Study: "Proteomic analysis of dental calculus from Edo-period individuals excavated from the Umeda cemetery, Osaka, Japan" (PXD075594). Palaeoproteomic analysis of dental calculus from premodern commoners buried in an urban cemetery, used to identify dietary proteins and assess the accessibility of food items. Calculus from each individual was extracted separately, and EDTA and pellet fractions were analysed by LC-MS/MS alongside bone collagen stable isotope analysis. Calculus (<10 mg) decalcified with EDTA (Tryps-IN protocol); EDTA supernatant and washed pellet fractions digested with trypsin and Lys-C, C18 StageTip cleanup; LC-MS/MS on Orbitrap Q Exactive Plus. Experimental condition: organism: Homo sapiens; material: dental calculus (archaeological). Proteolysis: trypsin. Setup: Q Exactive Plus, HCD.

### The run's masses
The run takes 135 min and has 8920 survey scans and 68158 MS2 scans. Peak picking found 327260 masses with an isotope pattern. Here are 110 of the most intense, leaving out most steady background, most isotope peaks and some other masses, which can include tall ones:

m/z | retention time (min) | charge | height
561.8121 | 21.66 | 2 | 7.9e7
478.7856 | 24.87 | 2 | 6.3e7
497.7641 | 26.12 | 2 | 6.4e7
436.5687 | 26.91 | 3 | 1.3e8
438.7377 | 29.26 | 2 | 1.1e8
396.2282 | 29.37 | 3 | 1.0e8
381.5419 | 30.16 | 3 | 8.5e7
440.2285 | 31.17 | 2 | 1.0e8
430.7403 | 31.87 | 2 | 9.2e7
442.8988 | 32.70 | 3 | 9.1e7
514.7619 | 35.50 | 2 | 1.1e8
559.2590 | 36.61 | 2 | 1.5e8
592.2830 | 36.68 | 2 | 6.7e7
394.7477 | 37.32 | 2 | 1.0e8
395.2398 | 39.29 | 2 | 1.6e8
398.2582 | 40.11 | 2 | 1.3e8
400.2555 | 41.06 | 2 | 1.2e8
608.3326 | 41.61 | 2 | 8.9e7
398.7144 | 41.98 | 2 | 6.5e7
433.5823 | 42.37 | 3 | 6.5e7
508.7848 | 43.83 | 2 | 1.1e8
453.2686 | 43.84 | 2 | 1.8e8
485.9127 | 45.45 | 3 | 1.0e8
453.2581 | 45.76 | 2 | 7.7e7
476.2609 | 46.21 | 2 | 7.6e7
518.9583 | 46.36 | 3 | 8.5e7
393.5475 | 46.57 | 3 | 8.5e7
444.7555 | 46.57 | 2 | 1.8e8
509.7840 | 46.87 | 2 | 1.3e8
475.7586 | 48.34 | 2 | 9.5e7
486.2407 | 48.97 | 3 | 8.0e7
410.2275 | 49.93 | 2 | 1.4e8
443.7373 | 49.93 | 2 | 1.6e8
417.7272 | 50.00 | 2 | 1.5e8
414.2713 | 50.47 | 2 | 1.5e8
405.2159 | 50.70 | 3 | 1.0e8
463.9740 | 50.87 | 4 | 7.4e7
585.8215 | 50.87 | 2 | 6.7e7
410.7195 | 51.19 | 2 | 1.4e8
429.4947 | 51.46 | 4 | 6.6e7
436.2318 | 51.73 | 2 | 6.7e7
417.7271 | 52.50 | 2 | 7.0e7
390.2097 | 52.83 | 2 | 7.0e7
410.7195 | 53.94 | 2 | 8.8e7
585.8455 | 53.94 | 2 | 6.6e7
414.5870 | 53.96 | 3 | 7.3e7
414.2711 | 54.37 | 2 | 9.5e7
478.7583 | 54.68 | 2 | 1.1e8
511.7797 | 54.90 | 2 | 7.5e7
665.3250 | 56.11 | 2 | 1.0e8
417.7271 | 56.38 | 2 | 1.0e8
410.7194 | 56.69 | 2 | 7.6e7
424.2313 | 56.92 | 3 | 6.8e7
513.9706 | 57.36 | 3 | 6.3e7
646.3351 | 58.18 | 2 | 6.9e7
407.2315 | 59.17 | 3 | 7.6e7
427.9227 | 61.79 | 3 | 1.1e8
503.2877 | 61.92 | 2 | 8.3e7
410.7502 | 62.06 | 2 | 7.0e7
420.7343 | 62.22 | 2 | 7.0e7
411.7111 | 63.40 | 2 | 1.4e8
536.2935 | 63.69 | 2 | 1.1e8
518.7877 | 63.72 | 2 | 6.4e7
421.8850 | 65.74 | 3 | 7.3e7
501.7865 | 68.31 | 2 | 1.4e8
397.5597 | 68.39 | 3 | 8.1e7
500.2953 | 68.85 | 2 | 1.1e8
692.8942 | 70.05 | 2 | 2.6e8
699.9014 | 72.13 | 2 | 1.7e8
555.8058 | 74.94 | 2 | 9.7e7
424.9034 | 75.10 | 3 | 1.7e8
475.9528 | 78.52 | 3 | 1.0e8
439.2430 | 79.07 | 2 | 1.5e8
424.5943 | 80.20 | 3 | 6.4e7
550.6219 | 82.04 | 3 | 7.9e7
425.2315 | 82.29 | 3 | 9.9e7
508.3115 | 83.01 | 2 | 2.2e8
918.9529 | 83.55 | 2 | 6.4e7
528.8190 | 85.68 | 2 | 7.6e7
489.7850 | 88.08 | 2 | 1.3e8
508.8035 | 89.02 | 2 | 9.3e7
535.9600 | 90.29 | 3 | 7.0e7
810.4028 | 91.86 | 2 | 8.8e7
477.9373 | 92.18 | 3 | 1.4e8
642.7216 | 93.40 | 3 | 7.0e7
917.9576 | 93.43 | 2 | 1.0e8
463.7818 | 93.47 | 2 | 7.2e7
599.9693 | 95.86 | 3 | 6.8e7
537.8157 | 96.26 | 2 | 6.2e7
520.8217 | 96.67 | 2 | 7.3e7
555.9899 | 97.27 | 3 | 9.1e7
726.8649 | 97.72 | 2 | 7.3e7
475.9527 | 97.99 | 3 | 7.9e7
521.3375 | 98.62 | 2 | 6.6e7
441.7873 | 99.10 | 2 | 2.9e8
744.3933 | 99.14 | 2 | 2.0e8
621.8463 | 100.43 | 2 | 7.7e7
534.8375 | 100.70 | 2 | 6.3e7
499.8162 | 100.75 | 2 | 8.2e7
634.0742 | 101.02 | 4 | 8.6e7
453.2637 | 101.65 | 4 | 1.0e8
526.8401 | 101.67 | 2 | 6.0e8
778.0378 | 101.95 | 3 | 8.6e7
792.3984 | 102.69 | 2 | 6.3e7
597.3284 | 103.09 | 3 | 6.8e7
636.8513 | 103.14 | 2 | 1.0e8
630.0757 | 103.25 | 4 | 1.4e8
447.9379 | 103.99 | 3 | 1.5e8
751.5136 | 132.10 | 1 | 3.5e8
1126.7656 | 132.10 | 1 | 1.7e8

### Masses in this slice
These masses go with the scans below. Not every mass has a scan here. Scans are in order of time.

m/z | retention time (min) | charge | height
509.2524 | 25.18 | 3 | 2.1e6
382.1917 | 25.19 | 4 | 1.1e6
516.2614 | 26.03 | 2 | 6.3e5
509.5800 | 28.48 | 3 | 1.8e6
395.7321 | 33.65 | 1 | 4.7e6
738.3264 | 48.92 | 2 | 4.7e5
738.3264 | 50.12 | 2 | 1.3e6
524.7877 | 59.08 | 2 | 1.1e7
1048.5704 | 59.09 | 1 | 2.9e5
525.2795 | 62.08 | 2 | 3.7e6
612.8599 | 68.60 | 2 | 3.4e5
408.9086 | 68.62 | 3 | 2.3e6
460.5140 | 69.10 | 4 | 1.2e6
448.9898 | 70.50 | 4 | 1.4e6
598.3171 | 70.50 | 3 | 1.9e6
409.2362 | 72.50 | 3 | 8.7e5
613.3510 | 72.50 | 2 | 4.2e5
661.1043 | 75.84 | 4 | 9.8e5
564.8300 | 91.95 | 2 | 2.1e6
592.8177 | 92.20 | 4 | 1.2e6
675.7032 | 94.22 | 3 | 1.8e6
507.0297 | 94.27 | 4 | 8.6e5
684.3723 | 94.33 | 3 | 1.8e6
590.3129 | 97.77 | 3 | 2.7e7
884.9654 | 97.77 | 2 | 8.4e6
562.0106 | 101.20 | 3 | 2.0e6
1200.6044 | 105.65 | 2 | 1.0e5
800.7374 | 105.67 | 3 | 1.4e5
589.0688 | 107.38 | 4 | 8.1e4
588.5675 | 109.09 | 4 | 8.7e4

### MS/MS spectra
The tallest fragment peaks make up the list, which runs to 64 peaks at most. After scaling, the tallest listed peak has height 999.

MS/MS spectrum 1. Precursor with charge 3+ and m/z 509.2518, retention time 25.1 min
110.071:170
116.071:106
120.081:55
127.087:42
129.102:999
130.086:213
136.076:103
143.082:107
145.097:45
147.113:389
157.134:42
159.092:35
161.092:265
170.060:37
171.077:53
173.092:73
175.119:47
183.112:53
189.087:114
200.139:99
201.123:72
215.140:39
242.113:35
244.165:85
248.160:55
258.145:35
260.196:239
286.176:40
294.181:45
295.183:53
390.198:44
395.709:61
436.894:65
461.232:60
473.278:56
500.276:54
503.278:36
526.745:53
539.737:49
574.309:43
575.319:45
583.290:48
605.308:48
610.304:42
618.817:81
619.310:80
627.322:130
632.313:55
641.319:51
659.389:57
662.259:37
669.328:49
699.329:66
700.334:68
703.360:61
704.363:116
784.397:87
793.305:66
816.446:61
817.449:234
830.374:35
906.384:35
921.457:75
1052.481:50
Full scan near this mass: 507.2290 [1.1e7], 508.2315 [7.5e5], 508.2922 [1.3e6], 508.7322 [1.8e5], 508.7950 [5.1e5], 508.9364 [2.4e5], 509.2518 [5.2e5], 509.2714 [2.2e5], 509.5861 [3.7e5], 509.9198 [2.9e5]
Ion assignments: 147.113 is y(1), 260.196 is y(2), 784.397 is y(7), 921.457 is y(8), 461.232 is y(8)²⁺, 1052.481 is y(9), 526.745 is y(9)²⁺, 583.290 is y(10)²⁺, 618.817 is y(11)²⁺, 669.328 is y(12)²⁺, 189.087 is b(2), 605.308 is b(6), 129.102 is y(1)-H2O, 130.086 is y(1)-NH3, 610.304 is y(11)-NH3²⁺, 171.077 is b(2)-H2O, 161.092 is a(2), 286.176 is internal-TAI, 110.071 is imm(H)
Leading candidate: TSTAIMHTNHGDIK
Probability correct: 99%
Other candidates: nothing close

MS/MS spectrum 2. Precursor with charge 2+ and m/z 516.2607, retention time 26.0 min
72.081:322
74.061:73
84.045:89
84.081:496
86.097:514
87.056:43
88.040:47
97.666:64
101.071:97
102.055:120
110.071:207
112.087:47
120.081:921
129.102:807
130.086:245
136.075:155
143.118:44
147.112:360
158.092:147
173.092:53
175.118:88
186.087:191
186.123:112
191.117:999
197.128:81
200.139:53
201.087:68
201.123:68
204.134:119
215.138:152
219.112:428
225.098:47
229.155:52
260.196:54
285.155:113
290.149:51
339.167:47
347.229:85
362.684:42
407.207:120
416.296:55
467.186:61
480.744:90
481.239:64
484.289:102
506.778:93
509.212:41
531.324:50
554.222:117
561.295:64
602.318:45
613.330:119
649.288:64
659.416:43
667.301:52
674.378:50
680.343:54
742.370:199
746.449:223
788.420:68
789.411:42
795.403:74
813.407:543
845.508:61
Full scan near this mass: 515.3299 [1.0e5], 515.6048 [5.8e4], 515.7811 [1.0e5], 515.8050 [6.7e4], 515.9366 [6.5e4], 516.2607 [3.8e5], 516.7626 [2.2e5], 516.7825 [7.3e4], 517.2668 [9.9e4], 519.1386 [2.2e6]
Ion assignments: 147.112 is y(1), 260.196 is y(2), 347.229 is y(3), 484.289 is y(4), 613.330 is y(5), 742.370 is y(6), 813.407 is y(7), 407.207 is y(7)²⁺, 480.744 is y(8)²⁺, 219.112 is b(2), 290.149 is b(3), 129.102 is y(1)-H2O, 130.086 is y(1)-NH3, 362.684 is y(6)-H2O²⁺, 795.403 is y(7)-H2O, 191.117 is a(2), 173.092 is internal-AE-CO, 201.087 is internal-AE, 201.123 is internal-SL, 225.098 is internal-HS, 467.186 is internal-AEEH, 84.045 is imm(E-H2O), 84.081 is imm(K-NH3), 86.097 is imm(L/I), 102.055 is imm(E), 110.071 is imm(H), 120.081 is imm(F)
Leading candidate: AFAEEHSLK
Probability correct: 99%
Other candidates: nothing close

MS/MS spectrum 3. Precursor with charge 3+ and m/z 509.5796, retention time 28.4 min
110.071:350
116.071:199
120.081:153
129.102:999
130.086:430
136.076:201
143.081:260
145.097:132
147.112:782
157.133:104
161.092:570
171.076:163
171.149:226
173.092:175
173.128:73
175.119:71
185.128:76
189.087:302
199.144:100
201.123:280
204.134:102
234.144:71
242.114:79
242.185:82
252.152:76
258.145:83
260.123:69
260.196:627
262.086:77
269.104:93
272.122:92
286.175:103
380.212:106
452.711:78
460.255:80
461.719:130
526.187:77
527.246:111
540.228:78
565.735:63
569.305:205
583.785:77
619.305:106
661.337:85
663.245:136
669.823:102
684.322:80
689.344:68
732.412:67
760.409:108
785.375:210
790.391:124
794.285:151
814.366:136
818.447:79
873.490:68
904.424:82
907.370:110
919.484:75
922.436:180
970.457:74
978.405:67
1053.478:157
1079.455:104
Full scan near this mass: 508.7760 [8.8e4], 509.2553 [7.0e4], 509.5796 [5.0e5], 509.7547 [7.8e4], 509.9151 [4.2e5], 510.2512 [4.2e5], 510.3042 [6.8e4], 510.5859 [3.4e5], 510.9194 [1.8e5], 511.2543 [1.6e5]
Against scan 1, the neutral mass is about 0.98 Da heavier. Shared peaks include scan 1's b(2), y(1) and y(2). Moved by the same mass, divided by the ion's charge: that scan's y(7) to 785.375, y(8) to 922.436, y(8)²⁺ to 461.719, y(9) to 1053.478, y(9)²⁺ to 527.246.
Ion assignments: 147.112 is y(1), 260.196 is y(2), 569.305 is y(5), 684.322 is y(6), 785.375 is y(7), 922.436 is y(8), 461.719 is y(8)²⁺, 1053.478 is y(9), 527.246 is y(9)²⁺, 583.785 is y(10)²⁺, 619.305 is y(11)²⁺, 669.823 is y(12)²⁺, 189.087 is b(2), 129.102 is y(1)-H2O, 130.086 is y(1)-NH3, 242.185 is y(2)-H2O, 904.424 is y(8)-H2O, 452.711 is y(8)-H2O²⁺, 171.076 is b(2)-H2O, 272.122 is b(3)-H2O, 161.092 is a(2), 145.097 is internal-TA-CO, 157.133 is internal-AI-CO, 173.092 is internal-TA, 185.128 is internal-AI, 242.114 is internal-STA-H2O, 260.123 is internal-STA, 269.104 is internal-MH, 286.175 is internal-TAI, 110.071 is imm(H)
Leading candidate: TSTAIMHTN(deam)HGDIK
Probability correct: 99%
Other candidates: nothing close

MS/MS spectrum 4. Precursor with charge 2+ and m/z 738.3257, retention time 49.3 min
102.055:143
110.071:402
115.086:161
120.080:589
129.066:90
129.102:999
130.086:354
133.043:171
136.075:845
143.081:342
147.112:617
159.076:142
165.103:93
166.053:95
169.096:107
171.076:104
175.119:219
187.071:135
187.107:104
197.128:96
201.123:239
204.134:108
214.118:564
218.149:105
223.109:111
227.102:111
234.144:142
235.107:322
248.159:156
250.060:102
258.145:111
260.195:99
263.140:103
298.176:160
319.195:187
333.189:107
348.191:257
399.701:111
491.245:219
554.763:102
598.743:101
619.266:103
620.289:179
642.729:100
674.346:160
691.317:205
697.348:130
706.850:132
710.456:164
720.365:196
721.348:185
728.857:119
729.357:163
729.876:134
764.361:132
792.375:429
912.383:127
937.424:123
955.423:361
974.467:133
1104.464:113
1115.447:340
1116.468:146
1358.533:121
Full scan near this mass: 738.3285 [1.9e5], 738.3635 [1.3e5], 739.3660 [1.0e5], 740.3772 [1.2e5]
Ion assignments: 147.112 is y(1), 248.159 is y(2), 319.195 is y(3), 491.245 is y(5), 620.289 is y(6), 691.317 is y(7), 792.375 is y(8), 955.423 is y(9), 1115.447 is y(10), 143.081 is b(2), 214.118 is b(3), 129.102 is y(1)-H2O, 130.086 is y(1)-NH3, 937.424 is y(9)-H2O, 115.086 is a(2), 159.076 is internal-EG-CO, 187.071 is internal-EG, 102.055 is imm(E), 120.080 is imm(F), 133.043 is imm(C(cam)), 136.075 is imm(Y)
Leading candidate: AAAFC(cam)YTAEGDATK
Probability correct: 99%
Other candidates: nothing close

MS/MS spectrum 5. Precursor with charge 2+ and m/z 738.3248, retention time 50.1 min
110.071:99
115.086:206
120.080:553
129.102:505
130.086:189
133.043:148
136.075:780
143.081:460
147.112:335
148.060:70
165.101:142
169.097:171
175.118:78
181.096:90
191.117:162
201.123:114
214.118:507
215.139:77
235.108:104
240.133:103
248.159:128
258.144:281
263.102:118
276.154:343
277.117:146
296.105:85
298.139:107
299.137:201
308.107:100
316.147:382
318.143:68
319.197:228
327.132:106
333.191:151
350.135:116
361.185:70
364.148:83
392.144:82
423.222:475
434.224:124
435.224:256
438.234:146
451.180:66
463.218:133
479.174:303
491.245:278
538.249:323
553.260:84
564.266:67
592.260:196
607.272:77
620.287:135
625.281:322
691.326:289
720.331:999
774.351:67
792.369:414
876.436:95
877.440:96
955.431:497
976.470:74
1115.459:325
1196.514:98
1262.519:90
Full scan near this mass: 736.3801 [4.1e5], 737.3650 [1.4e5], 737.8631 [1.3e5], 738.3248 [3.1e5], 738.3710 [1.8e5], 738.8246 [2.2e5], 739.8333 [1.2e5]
Same precursor as scan 4. Shared peaks include that scan's y(2), y(3), y(5), y(6), y(7), y(8), y(9) and y(10).
Ion assignments: 147.112 is y(1), 248.159 is y(2), 319.197 is y(3), 434.224 is y(4), 491.245 is y(5), 620.287 is y(6), 691.326 is y(7), 792.369 is y(8), 955.431 is y(9), 1115.459 is y(10), 1262.519 is y(11), 143.081 is b(2), 214.118 is b(3), 361.185 is b(4), 129.102 is y(1)-H2O, 130.086 is y(1)-NH3, 115.086 is a(2), 333.191 is a(4), 308.107 is internal-FC(cam), 120.080 is imm(F), 133.043 is imm(C(cam)), 136.075 is imm(Y)
Leading candidate: AAAFC(cam)YTAEGDATK
Probability correct: 99%
Other candidates: nothing close

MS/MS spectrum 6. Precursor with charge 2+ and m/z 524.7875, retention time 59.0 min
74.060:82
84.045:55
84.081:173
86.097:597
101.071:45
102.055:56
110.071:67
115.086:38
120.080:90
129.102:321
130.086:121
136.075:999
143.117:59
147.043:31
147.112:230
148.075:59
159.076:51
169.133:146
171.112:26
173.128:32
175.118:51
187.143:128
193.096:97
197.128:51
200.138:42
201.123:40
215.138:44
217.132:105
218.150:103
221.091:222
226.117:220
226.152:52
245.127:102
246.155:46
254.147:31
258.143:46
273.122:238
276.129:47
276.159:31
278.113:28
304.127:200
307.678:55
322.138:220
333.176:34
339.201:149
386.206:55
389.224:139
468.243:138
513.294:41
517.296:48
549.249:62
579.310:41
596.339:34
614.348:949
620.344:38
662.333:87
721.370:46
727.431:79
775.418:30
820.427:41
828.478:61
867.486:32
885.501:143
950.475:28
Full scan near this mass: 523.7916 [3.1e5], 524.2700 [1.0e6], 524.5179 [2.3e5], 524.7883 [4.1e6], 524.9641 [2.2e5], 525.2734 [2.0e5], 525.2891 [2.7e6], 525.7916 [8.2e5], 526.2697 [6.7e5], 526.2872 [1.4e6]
Ion assignments: 147.112 is y(1), 517.296 is y(4), 614.348 is y(5), 307.678 is y(5)²⁺, 727.431 is y(6), 828.478 is y(7), 885.501 is y(8), 221.091 is b(2), 322.138 is b(3), 129.102 is y(1)-H2O, 130.086 is y(1)-NH3, 258.143 is y(2)-H2O, 596.339 is y(5)-H2O, 867.486 is y(8)-H2O, 304.127 is b(3)-H2O, 193.096 is a(2), 159.076 is internal-GT, 187.143 is internal-TI-CO, 197.128 is internal-TI-H2O, 215.138 is internal-TI, 226.117 is internal-PQ, 339.201 is internal-IPQ, 468.243 is internal-PQLE, 74.060 is imm(T), 84.045 is imm(E-H2O), 84.081 is imm(K-NH3), 86.097 is imm(L/I), 101.071 is imm(Q), 102.055 is imm(E), 136.075 is imm(Y)
Leading candidate: YGTIPQLEK
Probability correct: 99%
Other candidates: nothing close

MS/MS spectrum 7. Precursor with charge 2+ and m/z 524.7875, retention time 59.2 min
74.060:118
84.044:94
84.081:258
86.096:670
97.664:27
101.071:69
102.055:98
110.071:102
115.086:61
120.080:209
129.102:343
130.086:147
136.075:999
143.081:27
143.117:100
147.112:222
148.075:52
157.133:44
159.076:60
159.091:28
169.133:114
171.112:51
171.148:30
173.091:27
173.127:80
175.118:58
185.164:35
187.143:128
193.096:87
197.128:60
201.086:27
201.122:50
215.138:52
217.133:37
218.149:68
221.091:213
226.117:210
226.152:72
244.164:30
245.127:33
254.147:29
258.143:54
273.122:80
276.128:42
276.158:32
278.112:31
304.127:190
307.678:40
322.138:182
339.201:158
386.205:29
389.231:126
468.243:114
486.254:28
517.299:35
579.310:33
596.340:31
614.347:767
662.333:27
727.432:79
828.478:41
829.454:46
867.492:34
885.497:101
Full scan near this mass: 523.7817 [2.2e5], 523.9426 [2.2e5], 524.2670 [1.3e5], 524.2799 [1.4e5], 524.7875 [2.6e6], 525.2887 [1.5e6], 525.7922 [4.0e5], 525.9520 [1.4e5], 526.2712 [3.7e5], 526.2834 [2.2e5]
Same precursor as scan 6 and at about the same time. The peaks in common include scan 6's b(3), y(1), y(4), y(5), y(5)²⁺, y(6), y(7) and y(8).
Ion assignments: 147.112 is y(1), 517.299 is y(4), 614.347 is y(5), 307.678 is y(5)²⁺, 727.432 is y(6), 828.478 is y(7), 885.497 is y(8), 221.091 is b(2), 322.138 is b(3), 129.102 is y(1)-H2O, 130.086 is y(1)-NH3, 258.143 is y(2)-H2O, 596.340 is y(5)-H2O, 867.492 is y(8)-H2O, 304.127 is b(3)-H2O, 193.096 is a(2), 159.076 is internal-GT, 187.143 is internal-TI-CO, 197.128 is internal-TI-H2O, 215.138 is internal-TI, 226.117 is internal-PQ, 339.201 is internal-IPQ, 468.243 is internal-PQLE, 74.060 is imm(T), 84.044 is imm(E-H2O), 84.081 is imm(K-NH3), 86.096 is imm(L/I), 101.071 is imm(Q), 102.055 is imm(E), 136.075 is imm(Y)
Leading candidate: YGTIPQLEK
Probability correct: 99%
Other candidates: nothing close

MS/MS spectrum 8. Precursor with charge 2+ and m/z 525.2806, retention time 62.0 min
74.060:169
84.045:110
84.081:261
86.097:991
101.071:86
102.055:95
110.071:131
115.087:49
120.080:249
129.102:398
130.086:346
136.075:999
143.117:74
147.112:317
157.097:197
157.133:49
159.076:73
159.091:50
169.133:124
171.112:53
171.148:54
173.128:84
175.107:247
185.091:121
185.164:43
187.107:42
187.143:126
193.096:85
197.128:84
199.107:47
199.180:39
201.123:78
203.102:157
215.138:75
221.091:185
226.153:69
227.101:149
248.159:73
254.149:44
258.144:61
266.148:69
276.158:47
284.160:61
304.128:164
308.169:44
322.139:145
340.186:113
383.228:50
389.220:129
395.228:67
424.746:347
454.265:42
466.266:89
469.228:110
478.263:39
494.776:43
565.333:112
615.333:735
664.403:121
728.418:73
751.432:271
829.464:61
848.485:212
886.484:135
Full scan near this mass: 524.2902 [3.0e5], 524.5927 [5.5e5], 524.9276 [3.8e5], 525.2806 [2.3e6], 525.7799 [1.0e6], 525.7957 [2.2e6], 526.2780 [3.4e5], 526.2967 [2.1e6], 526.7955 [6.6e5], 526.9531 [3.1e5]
Relative to scan 6, this peptide measures about 0.99 Da heavier. Shared peaks include that scan's b(2), b(3) and y(1). Moved by the same mass, divided by the ion's charge: scan 6's y(5) to 615.333, y(5)²⁺ to 308.169, y(6) to 728.418, y(7) to 829.464, y(8) to 886.484.
Ion assignments: 147.112 is y(1), 615.333 is y(5), 308.169 is y(5)²⁺, 728.418 is y(6), 829.464 is y(7), 886.484 is y(8), 221.091 is b(2), 322.139 is b(3), 129.102 is y(1)-H2O, 130.086 is y(1)-NH3, 258.144 is y(2)-H2O, 304.128 is b(3)-H2O, 193.096 is a(2), 159.076 is internal-GT, 187.143 is internal-TI-CO, 197.128 is internal-TI-H2O, 199.107 is internal-PQ(deam)-CO, 215.138 is internal-TI, 227.101 is internal-PQ(deam), 340.186 is internal-IPQ(deam), 469.228 is internal-PQ(deam)LE, 74.060 is imm(T), 84.045 is imm(E-H2O), 84.081 is imm(K-NH3), 86.097 is imm(L/I), 102.055 is imm(E), 136.075 is imm(Y)
Leading candidate: YGTIPQ(deam)LEK
Probability correct: 95%
Other candidates: nothing close

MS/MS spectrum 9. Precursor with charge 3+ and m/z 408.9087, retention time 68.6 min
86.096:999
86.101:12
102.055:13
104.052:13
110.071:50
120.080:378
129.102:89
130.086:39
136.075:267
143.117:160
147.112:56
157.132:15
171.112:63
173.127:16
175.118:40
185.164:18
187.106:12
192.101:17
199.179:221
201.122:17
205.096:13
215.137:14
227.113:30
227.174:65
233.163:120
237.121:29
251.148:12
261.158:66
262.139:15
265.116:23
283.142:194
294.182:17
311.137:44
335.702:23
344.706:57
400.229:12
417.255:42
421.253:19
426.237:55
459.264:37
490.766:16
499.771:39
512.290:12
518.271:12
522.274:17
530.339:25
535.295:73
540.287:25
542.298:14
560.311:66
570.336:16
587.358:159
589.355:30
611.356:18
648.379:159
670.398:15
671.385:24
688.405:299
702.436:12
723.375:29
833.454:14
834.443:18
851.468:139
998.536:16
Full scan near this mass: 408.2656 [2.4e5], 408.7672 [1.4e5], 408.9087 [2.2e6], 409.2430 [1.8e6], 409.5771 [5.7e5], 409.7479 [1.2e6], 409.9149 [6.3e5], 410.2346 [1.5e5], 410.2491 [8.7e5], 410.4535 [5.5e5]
Ion assignments: 147.112 is y(1), 417.255 is y(3), 530.339 is y(4), 587.358 is y(5), 294.182 is y(5)²⁺, 688.405 is y(6), 344.706 is y(6)²⁺, 851.468 is y(7), 426.237 is y(7)²⁺, 998.536 is y(8), 499.771 is y(8)²⁺, 227.174 is b(2), 129.102 is y(1)-H2O, 130.086 is y(1)-NH3, 400.229 is y(3)-NH3, 570.336 is y(5)-NH3, 670.398 is y(6)-H2O, 671.385 is y(6)-NH3, 335.702 is y(6)-H2O²⁺, 833.454 is y(7)-H2O, 834.443 is y(7)-NH3, 490.766 is y(8)-H2O²⁺, 199.179 is a(2), 143.117 is internal-GI-CO, 171.112 is internal-GI, 233.163 is internal-LF-CO, 237.121 is internal-YT-CO, 261.158 is internal-LF, 265.116 is internal-YT, 283.142 is internal-FY-CO, 311.137 is internal-FY, 86.096 is imm(L/I), 120.080 is imm(F), 136.075 is imm(Y)
Leading candidate: ILFYTGINRK
Probability correct: 99%
Other candidates: nothing close

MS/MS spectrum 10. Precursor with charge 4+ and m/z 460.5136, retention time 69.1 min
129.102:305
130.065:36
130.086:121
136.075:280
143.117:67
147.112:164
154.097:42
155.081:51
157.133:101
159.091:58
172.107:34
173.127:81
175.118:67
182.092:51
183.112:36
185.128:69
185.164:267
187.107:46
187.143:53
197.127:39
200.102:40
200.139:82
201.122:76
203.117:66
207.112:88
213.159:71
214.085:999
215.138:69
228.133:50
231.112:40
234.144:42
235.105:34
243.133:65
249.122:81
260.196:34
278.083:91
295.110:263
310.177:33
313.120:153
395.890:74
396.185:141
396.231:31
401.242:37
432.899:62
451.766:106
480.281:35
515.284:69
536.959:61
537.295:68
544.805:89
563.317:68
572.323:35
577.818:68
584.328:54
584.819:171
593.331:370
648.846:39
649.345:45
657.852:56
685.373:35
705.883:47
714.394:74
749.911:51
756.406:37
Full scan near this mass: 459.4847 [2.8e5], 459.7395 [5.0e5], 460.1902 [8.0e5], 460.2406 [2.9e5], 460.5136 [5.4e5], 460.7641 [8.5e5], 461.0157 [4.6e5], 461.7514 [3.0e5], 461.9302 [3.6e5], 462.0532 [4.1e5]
Ion assignments: 175.118 is y(1), 401.242 is y(7)²⁺, 451.766 is y(8)²⁺, 544.805 is y(9)²⁺, 593.331 is y(10)²⁺, 395.890 is y(10)³⁺, 657.852 is y(11)²⁺, 714.394 is y(12)²⁺, 749.911 is y(13)²⁺, 213.159 is b(2), 584.328 is y(10)-H2O²⁺, 584.819 is y(10)-NH3²⁺, 648.846 is y(11)-H2O²⁺, 649.345 is y(11)-NH3²⁺, 705.883 is y(12)-NH3²⁺, 185.164 is a(2), 159.091 is imm(W)
Leading candidate: LVQALEPWTGSARRVR
Probability correct: 99%
Other candidates: nothing close

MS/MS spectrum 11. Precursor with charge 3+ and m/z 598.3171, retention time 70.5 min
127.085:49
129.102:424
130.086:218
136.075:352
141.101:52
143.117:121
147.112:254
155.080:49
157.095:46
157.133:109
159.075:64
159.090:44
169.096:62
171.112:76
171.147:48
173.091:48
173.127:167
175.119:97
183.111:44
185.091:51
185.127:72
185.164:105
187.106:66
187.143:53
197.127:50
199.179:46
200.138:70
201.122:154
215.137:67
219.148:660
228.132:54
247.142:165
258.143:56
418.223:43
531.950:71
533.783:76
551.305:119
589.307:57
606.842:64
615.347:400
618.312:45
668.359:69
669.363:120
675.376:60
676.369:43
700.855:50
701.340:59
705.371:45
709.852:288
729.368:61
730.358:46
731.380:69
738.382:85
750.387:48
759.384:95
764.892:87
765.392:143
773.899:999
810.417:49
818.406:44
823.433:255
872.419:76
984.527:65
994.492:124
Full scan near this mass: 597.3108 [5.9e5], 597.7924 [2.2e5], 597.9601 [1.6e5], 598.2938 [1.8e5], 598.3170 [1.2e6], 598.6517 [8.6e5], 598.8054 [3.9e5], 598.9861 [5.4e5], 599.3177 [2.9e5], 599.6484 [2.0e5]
Ion assignments: 147.112 is y(1), 675.376 is y(6), 615.347 is y(11)²⁺, 738.382 is y(13)²⁺, 773.899 is y(14)²⁺, 823.433 is y(15)²⁺, 247.142 is b(2), 129.102 is y(1)-H2O, 130.086 is y(1)-NH3, 258.143 is y(2)-H2O, 764.892 is y(14)-H2O²⁺, 765.392 is y(14)-NH3²⁺, 750.387 is b(14)-H2O²⁺, 219.148 is a(2), 143.117 is internal-VA-CO, 155.080 is internal-AT-H2O, 171.112 is internal-VA, 173.091 is internal-AT
Leading candidate: FVAMDLRVADRATAEK
Probability correct: 90%
Other candidates: nothing close

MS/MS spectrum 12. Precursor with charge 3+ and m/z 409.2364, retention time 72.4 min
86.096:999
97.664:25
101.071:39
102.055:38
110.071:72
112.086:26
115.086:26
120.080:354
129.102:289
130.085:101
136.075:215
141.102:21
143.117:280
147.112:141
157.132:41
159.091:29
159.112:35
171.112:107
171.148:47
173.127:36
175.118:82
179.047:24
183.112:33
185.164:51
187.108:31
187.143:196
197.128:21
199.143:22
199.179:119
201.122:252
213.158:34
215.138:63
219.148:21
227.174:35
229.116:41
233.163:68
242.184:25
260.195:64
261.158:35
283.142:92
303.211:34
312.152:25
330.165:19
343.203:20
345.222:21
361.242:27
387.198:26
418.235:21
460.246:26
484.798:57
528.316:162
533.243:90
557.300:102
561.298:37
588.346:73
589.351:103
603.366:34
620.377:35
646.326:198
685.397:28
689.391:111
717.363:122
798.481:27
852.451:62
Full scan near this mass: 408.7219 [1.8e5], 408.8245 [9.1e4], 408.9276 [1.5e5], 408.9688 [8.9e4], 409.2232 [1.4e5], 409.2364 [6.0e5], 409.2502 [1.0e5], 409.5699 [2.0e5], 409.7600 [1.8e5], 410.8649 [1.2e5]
Compared with scan 9, this peptide measures about 0.98 Da heavier. Recurring here: scan 9's b(2) and y(1). Moved by the same mass: that scan's y(3) to 418.235, y(5) to 588.346, y(6) to 689.391, y(7) to 852.451.
Ion assignments: 147.112 is y(1), 303.211 is y(2), 418.235 is y(3), 588.346 is y(5), 689.391 is y(6), 852.451 is y(7), 227.174 is b(2), 129.102 is y(1)-H2O, 130.085 is y(1)-NH3, 199.179 is a(2), 86.096 is imm(L/I), 112.086 is imm(R-NH3), 120.080 is imm(F), 136.075 is imm(Y)
Leading candidate: ILFYTGIN(deam)RK
Probability correct: 85%
Other candidates: nothing close

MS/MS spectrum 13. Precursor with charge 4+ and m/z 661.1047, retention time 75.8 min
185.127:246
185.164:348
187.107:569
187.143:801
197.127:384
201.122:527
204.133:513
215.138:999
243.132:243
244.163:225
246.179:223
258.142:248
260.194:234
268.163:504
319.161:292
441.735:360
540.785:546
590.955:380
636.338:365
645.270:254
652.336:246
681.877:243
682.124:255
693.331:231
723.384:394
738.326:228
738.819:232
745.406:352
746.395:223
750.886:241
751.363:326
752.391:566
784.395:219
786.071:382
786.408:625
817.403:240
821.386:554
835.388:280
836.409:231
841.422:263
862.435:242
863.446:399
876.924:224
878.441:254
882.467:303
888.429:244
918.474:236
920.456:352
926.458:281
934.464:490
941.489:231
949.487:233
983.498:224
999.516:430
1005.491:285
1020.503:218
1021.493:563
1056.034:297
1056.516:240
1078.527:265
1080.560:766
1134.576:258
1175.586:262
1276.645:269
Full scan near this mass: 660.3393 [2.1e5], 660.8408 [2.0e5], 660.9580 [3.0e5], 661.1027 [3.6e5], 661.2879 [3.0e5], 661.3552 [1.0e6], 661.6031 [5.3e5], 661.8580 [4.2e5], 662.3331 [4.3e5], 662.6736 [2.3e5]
Ion assignments: 246.179 is y(2), 244.163 is y(5)²⁺, 882.467 is y(8), 441.735 is y(8)²⁺, 983.498 is y(9), 1080.560 is y(10), 540.785 is y(10)²⁺, 999.516 is y(19)²⁺, 723.384 is y(21)³⁺, 752.391 is y(22)³⁺, 786.071 is y(23)³⁺, 745.406 is b(8), 1134.576 is y(11)-NH3, 1276.645 is y(25)-H2O²⁺, 268.163 is b(3)-H2O, 258.142 is internal-SGL, 786.408 is y(23)³⁺+i
Leading candidate: ATITSGLTVQRAGAYAPTHEEVAAVK
Probability correct: 90%
Other candidates: nothing close

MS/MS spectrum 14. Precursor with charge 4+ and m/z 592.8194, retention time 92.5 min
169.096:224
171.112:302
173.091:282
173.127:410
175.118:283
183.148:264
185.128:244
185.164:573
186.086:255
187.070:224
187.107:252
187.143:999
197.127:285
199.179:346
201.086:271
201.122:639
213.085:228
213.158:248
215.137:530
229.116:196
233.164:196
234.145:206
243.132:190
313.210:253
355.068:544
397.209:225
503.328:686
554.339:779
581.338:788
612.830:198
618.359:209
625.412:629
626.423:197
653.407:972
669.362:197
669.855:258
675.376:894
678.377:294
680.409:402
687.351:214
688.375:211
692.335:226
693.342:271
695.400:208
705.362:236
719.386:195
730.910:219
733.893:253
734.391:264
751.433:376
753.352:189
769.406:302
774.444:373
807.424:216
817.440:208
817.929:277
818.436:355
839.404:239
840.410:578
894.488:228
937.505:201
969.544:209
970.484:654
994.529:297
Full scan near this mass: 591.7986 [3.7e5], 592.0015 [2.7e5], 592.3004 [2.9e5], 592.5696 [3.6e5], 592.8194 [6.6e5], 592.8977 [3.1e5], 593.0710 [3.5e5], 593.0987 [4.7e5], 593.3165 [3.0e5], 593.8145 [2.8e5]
Ion assignments: 234.145 is y(2), 503.328 is y(4), 618.359 is y(5), 675.376 is y(6), 774.444 is y(7), 937.505 is y(8), 994.529 is y(9), 213.158 is b(2), 554.339 is b(5), 653.407 is b(6), 185.164 is a(2), 625.412 is a(6)
Leading candidate: VIRANVPLSEM(ox)FGYVGDLRSK selected as M+1
Probability correct: 95%
Other candidates: VIRANVP(ox)LSEMFGYVGDLRSK selected as M+1 (confidence 5%)

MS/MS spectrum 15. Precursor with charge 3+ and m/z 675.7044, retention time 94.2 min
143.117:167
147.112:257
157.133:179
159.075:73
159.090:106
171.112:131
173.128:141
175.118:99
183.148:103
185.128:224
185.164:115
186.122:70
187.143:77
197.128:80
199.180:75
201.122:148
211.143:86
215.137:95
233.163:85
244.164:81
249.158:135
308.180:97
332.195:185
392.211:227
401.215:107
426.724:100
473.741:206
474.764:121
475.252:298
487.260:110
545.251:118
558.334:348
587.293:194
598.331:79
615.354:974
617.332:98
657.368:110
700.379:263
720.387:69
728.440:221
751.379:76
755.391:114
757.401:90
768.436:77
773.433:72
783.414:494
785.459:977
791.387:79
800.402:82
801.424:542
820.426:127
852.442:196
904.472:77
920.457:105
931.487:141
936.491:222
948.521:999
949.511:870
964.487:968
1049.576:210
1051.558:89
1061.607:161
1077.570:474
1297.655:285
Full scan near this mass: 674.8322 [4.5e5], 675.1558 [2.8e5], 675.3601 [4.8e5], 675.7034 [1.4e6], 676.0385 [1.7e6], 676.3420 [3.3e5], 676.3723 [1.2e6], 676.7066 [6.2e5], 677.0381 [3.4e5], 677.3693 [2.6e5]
Ion assignments: 147.112 is y(1), 558.334 is y(5), 615.354 is y(6), 308.180 is y(6)²⁺, 728.440 is y(7), 785.459 is y(8), 948.521 is y(9), 474.764 is y(9)²⁺, 1061.607 is y(10), 587.293 is b(5), 700.379 is b(6), 801.424 is b(7), 401.215 is b(7)²⁺, 964.487 is b(8), 1077.570 is b(9), 1297.655 is b(11), 598.331 is y(6)-NH3, 768.436 is y(8)-NH3, 931.487 is y(9)-NH3, 783.414 is b(7)-H2O, 392.211 is b(7)-H2O²⁺, 473.741 is b(8)-H2O²⁺, 773.433 is a(7), 936.491 is a(8), 1049.576 is a(9), 143.117 is internal-VA-CO, 157.133 is internal-AL-CO, 171.112 is internal-VA, 185.128 is internal-AL, 187.143 is internal-LT-CO, 197.128 is internal-LT-H2O, 215.137 is internal-LT
Leading candidate: RMEVALTYIYGIGPARSK
Probability correct: 99%
Other candidates: nothing close

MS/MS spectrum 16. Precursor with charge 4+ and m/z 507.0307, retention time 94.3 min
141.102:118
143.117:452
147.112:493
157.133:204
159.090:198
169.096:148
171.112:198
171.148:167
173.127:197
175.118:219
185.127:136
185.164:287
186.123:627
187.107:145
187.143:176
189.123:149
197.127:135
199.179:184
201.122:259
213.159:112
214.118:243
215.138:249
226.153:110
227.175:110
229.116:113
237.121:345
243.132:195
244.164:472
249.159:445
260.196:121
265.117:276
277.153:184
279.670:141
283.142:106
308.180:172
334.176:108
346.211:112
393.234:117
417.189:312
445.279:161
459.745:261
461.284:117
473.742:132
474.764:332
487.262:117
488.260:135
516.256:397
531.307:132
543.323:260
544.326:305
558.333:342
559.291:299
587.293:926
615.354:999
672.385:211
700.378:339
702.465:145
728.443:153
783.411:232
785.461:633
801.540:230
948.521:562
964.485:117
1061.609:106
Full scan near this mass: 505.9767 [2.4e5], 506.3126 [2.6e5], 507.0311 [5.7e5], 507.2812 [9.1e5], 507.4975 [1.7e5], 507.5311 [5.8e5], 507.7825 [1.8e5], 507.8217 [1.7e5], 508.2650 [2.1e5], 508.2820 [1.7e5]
The same neutral mass as scan 15, at another charge and at about the same time. Shared peaks include that scan's y(5), y(6), y(6)²⁺, y(7), y(8), y(9), y(9)²⁺ and y(10).
Ion assignments: 147.112 is y(1), 461.284 is y(4), 558.333 is y(5), 279.670 is y(5)²⁺, 615.354 is y(6), 308.180 is y(6)²⁺, 728.443 is y(7), 785.461 is y(8), 393.234 is y(8)²⁺, 948.521 is y(9), 474.764 is y(9)²⁺, 1061.609 is y(10), 531.307 is y(10)²⁺, 417.189 is b(3), 516.256 is b(4), 587.293 is b(5), 700.378 is b(6), 964.485 is b(8), 783.411 is b(7)-H2O, 473.742 is b(8)-H2O²⁺, 488.260 is a(4), 672.385 is a(6), 141.102 is internal-PA-CO, 143.117 is internal-VA-CO, 157.133 is internal-AL-CO, 169.096 is internal-PA, 171.112 is internal-VA, 185.127 is internal-AL, 187.143 is internal-LT-CO, 197.127 is internal-LT-H2O, 201.122 is internal-EV-CO, 215.138 is internal-LT, 229.116 is internal-EV, 237.121 is internal-TY-CO, 249.159 is internal-YI-CO, 265.117 is internal-TY, 277.153 is internal-YI, 334.176 is internal-IYG
Leading candidate: RMEVALTYIYGIGPARSK
Probability correct: 99%
Other candidates: nothing close

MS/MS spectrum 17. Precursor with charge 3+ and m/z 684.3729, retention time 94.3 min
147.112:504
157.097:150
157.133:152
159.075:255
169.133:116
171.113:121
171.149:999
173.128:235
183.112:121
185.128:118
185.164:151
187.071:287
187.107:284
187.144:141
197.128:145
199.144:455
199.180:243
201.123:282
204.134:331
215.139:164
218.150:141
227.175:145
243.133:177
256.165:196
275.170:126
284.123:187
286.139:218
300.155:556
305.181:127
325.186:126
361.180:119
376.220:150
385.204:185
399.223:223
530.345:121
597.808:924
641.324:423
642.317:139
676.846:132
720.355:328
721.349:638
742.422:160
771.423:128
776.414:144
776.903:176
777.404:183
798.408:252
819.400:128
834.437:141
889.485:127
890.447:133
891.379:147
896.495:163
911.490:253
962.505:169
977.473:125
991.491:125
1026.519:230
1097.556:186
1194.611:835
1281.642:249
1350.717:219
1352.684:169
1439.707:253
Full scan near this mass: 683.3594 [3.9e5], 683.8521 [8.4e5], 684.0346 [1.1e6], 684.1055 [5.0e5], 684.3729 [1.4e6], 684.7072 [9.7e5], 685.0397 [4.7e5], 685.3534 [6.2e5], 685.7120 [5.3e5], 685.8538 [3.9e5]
Ion assignments: 147.112 is y(1), 218.150 is y(2), 305.181 is y(3), 376.220 is y(4), 798.408 is y(8), 911.490 is y(9), 1026.519 is y(10), 1097.556 is y(11), 1194.611 is y(12), 597.808 is y(12)²⁺, 1281.642 is y(13), 641.324 is y(13)²⁺, 1352.684 is y(14), 676.846 is y(14)²⁺, 1439.707 is y(15), 720.355 is y(15)²⁺, 776.903 is y(16)²⁺, 199.144 is b(2), 256.165 is b(3), 385.204 is b(4), 201.123 is y(2)-NH3, 171.149 is a(2), 157.097 is internal-VG, 159.075 is internal-SA, 171.113 is internal-AV, 187.071 is internal-GE, 199.180 is internal-LI-CO, 215.139 is internal-EL-CO, 227.175 is internal-LI, 243.133 is internal-EL, 284.123 is internal-PAD, 286.139 is internal-VGE, 300.155 is internal-GEL, 399.223 is internal-VGEL, 777.404 is y(16)²⁺+i
Leading candidate: VVGELISASPADLDHAVASAK selected as M+1
Probability correct: 90%
Other candidates: nothing close

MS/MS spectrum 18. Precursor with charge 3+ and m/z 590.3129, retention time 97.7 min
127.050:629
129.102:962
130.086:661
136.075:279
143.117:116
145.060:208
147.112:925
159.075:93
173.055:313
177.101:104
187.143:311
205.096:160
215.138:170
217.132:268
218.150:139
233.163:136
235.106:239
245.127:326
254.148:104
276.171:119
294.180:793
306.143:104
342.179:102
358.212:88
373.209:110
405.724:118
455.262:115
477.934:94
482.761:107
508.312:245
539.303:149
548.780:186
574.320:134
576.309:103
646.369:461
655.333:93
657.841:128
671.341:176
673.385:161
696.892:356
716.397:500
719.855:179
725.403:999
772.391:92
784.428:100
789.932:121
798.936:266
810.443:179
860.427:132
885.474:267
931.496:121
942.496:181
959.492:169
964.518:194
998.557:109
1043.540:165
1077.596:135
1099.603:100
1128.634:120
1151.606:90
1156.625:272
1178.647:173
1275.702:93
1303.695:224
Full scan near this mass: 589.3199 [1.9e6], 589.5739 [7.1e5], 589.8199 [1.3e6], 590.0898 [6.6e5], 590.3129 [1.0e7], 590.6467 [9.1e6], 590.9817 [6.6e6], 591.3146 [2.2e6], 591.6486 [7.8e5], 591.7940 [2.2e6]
Ion assignments: 147.112 is y(1), 218.150 is y(2), 574.320 is y(5), 673.385 is y(6), 810.443 is y(7), 405.724 is y(7)²⁺, 1151.606 is y(12), 576.309 is y(12)²⁺, 657.841 is y(13)²⁺, 342.179 is b(3), 455.262 is b(4), 860.427 is b(9), 959.492 is b(10), 548.780 is b(11)²⁺, 655.333 is b(13)²⁺, 719.855 is b(14)²⁺, 129.102 is y(1)-H2O, 130.086 is y(1)-NH3, 177.101 is b(2)-H2O, 931.496 is a(10), 358.212 is internal-PFI, 136.075 is imm(Y)
Leading candidate: PPFIYGGAGVHVNELAK
Probability correct: 90%
Other candidates: nothing close

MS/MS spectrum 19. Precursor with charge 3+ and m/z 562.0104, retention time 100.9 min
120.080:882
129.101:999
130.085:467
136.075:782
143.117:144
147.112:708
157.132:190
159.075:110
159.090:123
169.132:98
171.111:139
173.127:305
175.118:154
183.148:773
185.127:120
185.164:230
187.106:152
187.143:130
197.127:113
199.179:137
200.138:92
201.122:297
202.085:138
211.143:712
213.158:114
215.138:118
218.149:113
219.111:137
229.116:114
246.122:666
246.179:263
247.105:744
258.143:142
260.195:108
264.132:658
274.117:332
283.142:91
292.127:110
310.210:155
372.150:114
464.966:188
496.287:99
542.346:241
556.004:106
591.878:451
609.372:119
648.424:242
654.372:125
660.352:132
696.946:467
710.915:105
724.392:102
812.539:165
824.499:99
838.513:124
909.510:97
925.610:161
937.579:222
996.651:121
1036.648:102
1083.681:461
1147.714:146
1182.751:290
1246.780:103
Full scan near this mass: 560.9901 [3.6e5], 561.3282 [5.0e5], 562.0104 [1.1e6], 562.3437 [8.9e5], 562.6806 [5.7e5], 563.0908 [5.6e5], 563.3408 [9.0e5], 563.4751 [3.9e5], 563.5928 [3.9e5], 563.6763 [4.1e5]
Ion assignments: 147.112 is y(1), 246.179 is y(2), 925.610 is y(8), 996.651 is y(9), 1083.681 is y(10), 542.346 is y(10)²⁺, 1182.751 is y(11), 591.878 is y(11)²⁺, 648.424 is y(12)²⁺, 696.946 is y(13)²⁺, 464.966 is y(13)³⁺, 292.127 is b(2), 129.101 is y(1)-H2O, 130.085 is y(1)-NH3, 274.117 is b(2)-H2O, 372.150 is b(3)-NH3, 654.372 is b(12)-H2O²⁺, 710.915 is b(13)-H2O²⁺, 264.132 is a(2), 556.004 is precursor-H2O³⁺, 258.143 is internal-VSA, 310.210 is internal-PLV, 136.075 is imm(Y)
Leading candidate: QYPLVSAISRPLIVK
Probability correct: 99%
Other candidates: nothing close

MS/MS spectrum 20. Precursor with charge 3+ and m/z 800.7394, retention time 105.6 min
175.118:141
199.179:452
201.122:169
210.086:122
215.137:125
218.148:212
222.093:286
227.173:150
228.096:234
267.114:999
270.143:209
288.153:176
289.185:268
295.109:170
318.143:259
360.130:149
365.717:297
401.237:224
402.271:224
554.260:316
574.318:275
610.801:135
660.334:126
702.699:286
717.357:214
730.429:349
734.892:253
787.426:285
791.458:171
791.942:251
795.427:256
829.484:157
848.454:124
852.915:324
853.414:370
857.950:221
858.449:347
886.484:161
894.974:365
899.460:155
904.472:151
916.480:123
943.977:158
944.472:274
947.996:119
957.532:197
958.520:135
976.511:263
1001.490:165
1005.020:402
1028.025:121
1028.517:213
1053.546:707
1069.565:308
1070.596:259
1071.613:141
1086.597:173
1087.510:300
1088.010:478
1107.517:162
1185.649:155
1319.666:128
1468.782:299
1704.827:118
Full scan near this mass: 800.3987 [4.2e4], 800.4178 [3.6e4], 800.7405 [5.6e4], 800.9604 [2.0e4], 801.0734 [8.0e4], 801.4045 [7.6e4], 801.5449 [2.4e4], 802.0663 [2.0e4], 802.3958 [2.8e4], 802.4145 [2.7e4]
Ion assignments: 829.484 is y(7), 957.532 is y(8), 1185.649 is y(10), 1468.782 is y(12), 734.892 is y(12)²⁺, 848.454 is y(14)²⁺, 947.996 is y(16)²⁺, 1028.025 is y(17)²⁺, 228.096 is b(3)-H2O
Leading candidate: ASSVC(cam)AQLNPWDIQGNIERLK selected as M+1
Probability correct: 90%
Other candidates: nothing close

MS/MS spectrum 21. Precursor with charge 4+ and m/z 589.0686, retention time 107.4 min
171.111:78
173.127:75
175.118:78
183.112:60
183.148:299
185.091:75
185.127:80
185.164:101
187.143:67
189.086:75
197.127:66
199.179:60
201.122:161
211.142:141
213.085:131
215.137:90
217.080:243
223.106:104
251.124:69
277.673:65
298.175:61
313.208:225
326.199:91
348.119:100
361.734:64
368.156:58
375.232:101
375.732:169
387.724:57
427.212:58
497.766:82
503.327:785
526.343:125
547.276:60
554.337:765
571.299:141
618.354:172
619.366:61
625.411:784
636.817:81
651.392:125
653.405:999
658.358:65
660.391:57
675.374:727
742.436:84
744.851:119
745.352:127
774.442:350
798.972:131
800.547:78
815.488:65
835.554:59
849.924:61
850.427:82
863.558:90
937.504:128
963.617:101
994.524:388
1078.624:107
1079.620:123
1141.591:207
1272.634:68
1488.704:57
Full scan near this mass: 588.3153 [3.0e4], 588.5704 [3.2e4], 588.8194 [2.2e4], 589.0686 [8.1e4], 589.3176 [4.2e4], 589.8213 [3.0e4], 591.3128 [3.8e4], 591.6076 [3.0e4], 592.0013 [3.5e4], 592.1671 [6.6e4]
Ion assignments: 503.327 is y(4), 618.354 is y(5), 675.374 is y(6), 774.442 is y(7), 387.724 is y(7)²⁺, 937.504 is y(8), 994.524 is y(9), 497.766 is y(9)²⁺, 1141.591 is y(10), 571.299 is y(10)²⁺, 1272.634 is y(11), 636.817 is y(11)²⁺, 1488.704 is y(13), 744.851 is y(13)²⁺, 849.924 is y(15)²⁺, 554.337 is b(5), 277.673 is b(5)²⁺, 653.405 is b(6), 375.732 is b(7)²⁺, 1079.620 is b(10), 185.164 is a(2), 526.343 is a(5), 625.411 is a(6), 173.127 is internal-LS-CO, 183.112 is internal-LS-H2O, 183.148 is internal-PL-CO, 189.086 is internal-SE-CO, 197.127 is internal-VP, 201.122 is internal-LS, 211.142 is internal-PL, 217.080 is internal-SE, 298.175 is internal-PLS, 348.119 is internal-SEM, 368.156 is internal-FGY, 745.352 is y(13)²⁺+i, 850.427 is y(15)²⁺+i
Leading candidate: VIRANVPLSEMFGYVGDLRSK selected as M+2
Probability correct: 99%
Other candidates: nothing close

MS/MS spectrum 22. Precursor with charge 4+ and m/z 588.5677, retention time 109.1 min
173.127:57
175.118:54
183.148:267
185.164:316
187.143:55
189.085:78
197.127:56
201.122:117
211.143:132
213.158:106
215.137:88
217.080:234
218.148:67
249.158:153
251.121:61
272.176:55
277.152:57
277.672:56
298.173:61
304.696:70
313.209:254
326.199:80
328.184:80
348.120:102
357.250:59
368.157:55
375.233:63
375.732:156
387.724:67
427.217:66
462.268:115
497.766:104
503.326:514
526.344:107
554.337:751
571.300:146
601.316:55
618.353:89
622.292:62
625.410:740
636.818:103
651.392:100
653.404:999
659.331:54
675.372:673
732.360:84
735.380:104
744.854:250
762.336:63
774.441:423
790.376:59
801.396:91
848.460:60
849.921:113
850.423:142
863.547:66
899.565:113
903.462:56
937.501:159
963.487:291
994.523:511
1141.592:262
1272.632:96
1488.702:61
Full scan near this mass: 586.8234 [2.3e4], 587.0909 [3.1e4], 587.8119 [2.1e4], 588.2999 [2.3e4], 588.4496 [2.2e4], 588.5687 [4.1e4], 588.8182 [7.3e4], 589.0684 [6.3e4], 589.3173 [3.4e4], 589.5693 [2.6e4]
Ion assignments: 503.326 is y(4), 618.353 is y(5), 675.372 is y(6), 774.441 is y(7), 387.724 is y(7)²⁺, 937.501 is y(8), 994.523 is y(9), 497.766 is y(9)²⁺, 1141.592 is y(10), 571.300 is y(10)²⁺, 1272.632 is y(11), 636.818 is y(11)²⁺, 1488.702 is y(13), 744.854 is y(13)²⁺, 801.396 is y(14)²⁺, 849.921 is y(15)²⁺, 213.158 is b(2), 554.337 is b(5), 277.672 is b(5)²⁺, 653.404 is b(6), 375.732 is b(7)²⁺, 863.547 is b(8), 185.164 is a(2), 526.344 is a(5), 625.410 is a(6), 173.127 is internal-LS-CO, 183.148 is internal-PL-CO, 189.085 is internal-SE-CO, 197.127 is internal-VP, 201.122 is internal-LS, 211.143 is internal-PL, 217.080 is internal-SE, 298.173 is internal-PLS, 348.120 is internal-SEM, 368.157 is internal-FGY, 427.217 is internal-PLSE, 850.423 is y(15)²⁺+i
Leading candidate: VIRANVPLSEMFGYVGDLRSK
Probability correct: 99%
Other candidates: nothing close

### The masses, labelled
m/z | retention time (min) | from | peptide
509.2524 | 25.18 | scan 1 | TSTAIMHTNHGDIK
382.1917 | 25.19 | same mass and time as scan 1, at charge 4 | TSTAIMHTNHGDIK
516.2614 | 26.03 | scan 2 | AFAEEHSLK
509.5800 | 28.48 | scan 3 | TSTAIMHTN(deam)HGDIK
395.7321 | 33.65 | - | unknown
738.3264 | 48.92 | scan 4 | AAAFC(cam)YTAEGDATK
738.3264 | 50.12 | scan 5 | AAAFC(cam)YTAEGDATK
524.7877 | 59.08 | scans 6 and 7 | YGTIPQLEK
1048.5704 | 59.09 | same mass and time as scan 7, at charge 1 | YGTIPQLEK
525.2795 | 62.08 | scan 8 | YGTIPQ(deam)LEK
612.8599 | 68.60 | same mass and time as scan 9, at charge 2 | ILFYTGINRK
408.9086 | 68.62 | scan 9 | ILFYTGINRK
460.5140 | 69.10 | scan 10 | LVQALEPWTGSARRVR
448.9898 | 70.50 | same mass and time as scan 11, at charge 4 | FVAMDLRVADRATAEK
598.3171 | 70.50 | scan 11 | FVAMDLRVADRATAEK
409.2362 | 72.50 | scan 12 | ILFYTGIN(deam)RK
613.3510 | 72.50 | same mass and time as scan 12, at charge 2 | ILFYTGIN(deam)RK
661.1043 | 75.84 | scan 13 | ATITSGLTVQRAGAYAPTHEEVAAVK
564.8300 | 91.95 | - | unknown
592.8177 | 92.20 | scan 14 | VIRANVPLSEM(ox)FGYVGDLRSK selected as M+1 (site uncertain)
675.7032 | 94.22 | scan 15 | RMEVALTYIYGIGPARSK
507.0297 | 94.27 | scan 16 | RMEVALTYIYGIGPARSK
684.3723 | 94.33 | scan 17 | VVGELISASPADLDHAVASAK selected as M+1
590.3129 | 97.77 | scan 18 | PPFIYGGAGVHVNELAK
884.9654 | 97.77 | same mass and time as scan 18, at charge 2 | PPFIYGGAGVHVNELAK
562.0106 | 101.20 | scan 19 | QYPLVSAISRPLIVK
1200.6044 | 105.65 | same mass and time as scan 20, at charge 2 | ASSVC(cam)AQLNPWDIQGNIERLK selected as M+1
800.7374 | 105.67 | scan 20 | ASSVC(cam)AQLNPWDIQGNIERLK selected as M+1
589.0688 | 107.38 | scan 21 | VIRANVPLSEMFGYVGDLRSK selected as M+2
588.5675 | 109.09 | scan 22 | VIRANVPLSEMFGYVGDLRSK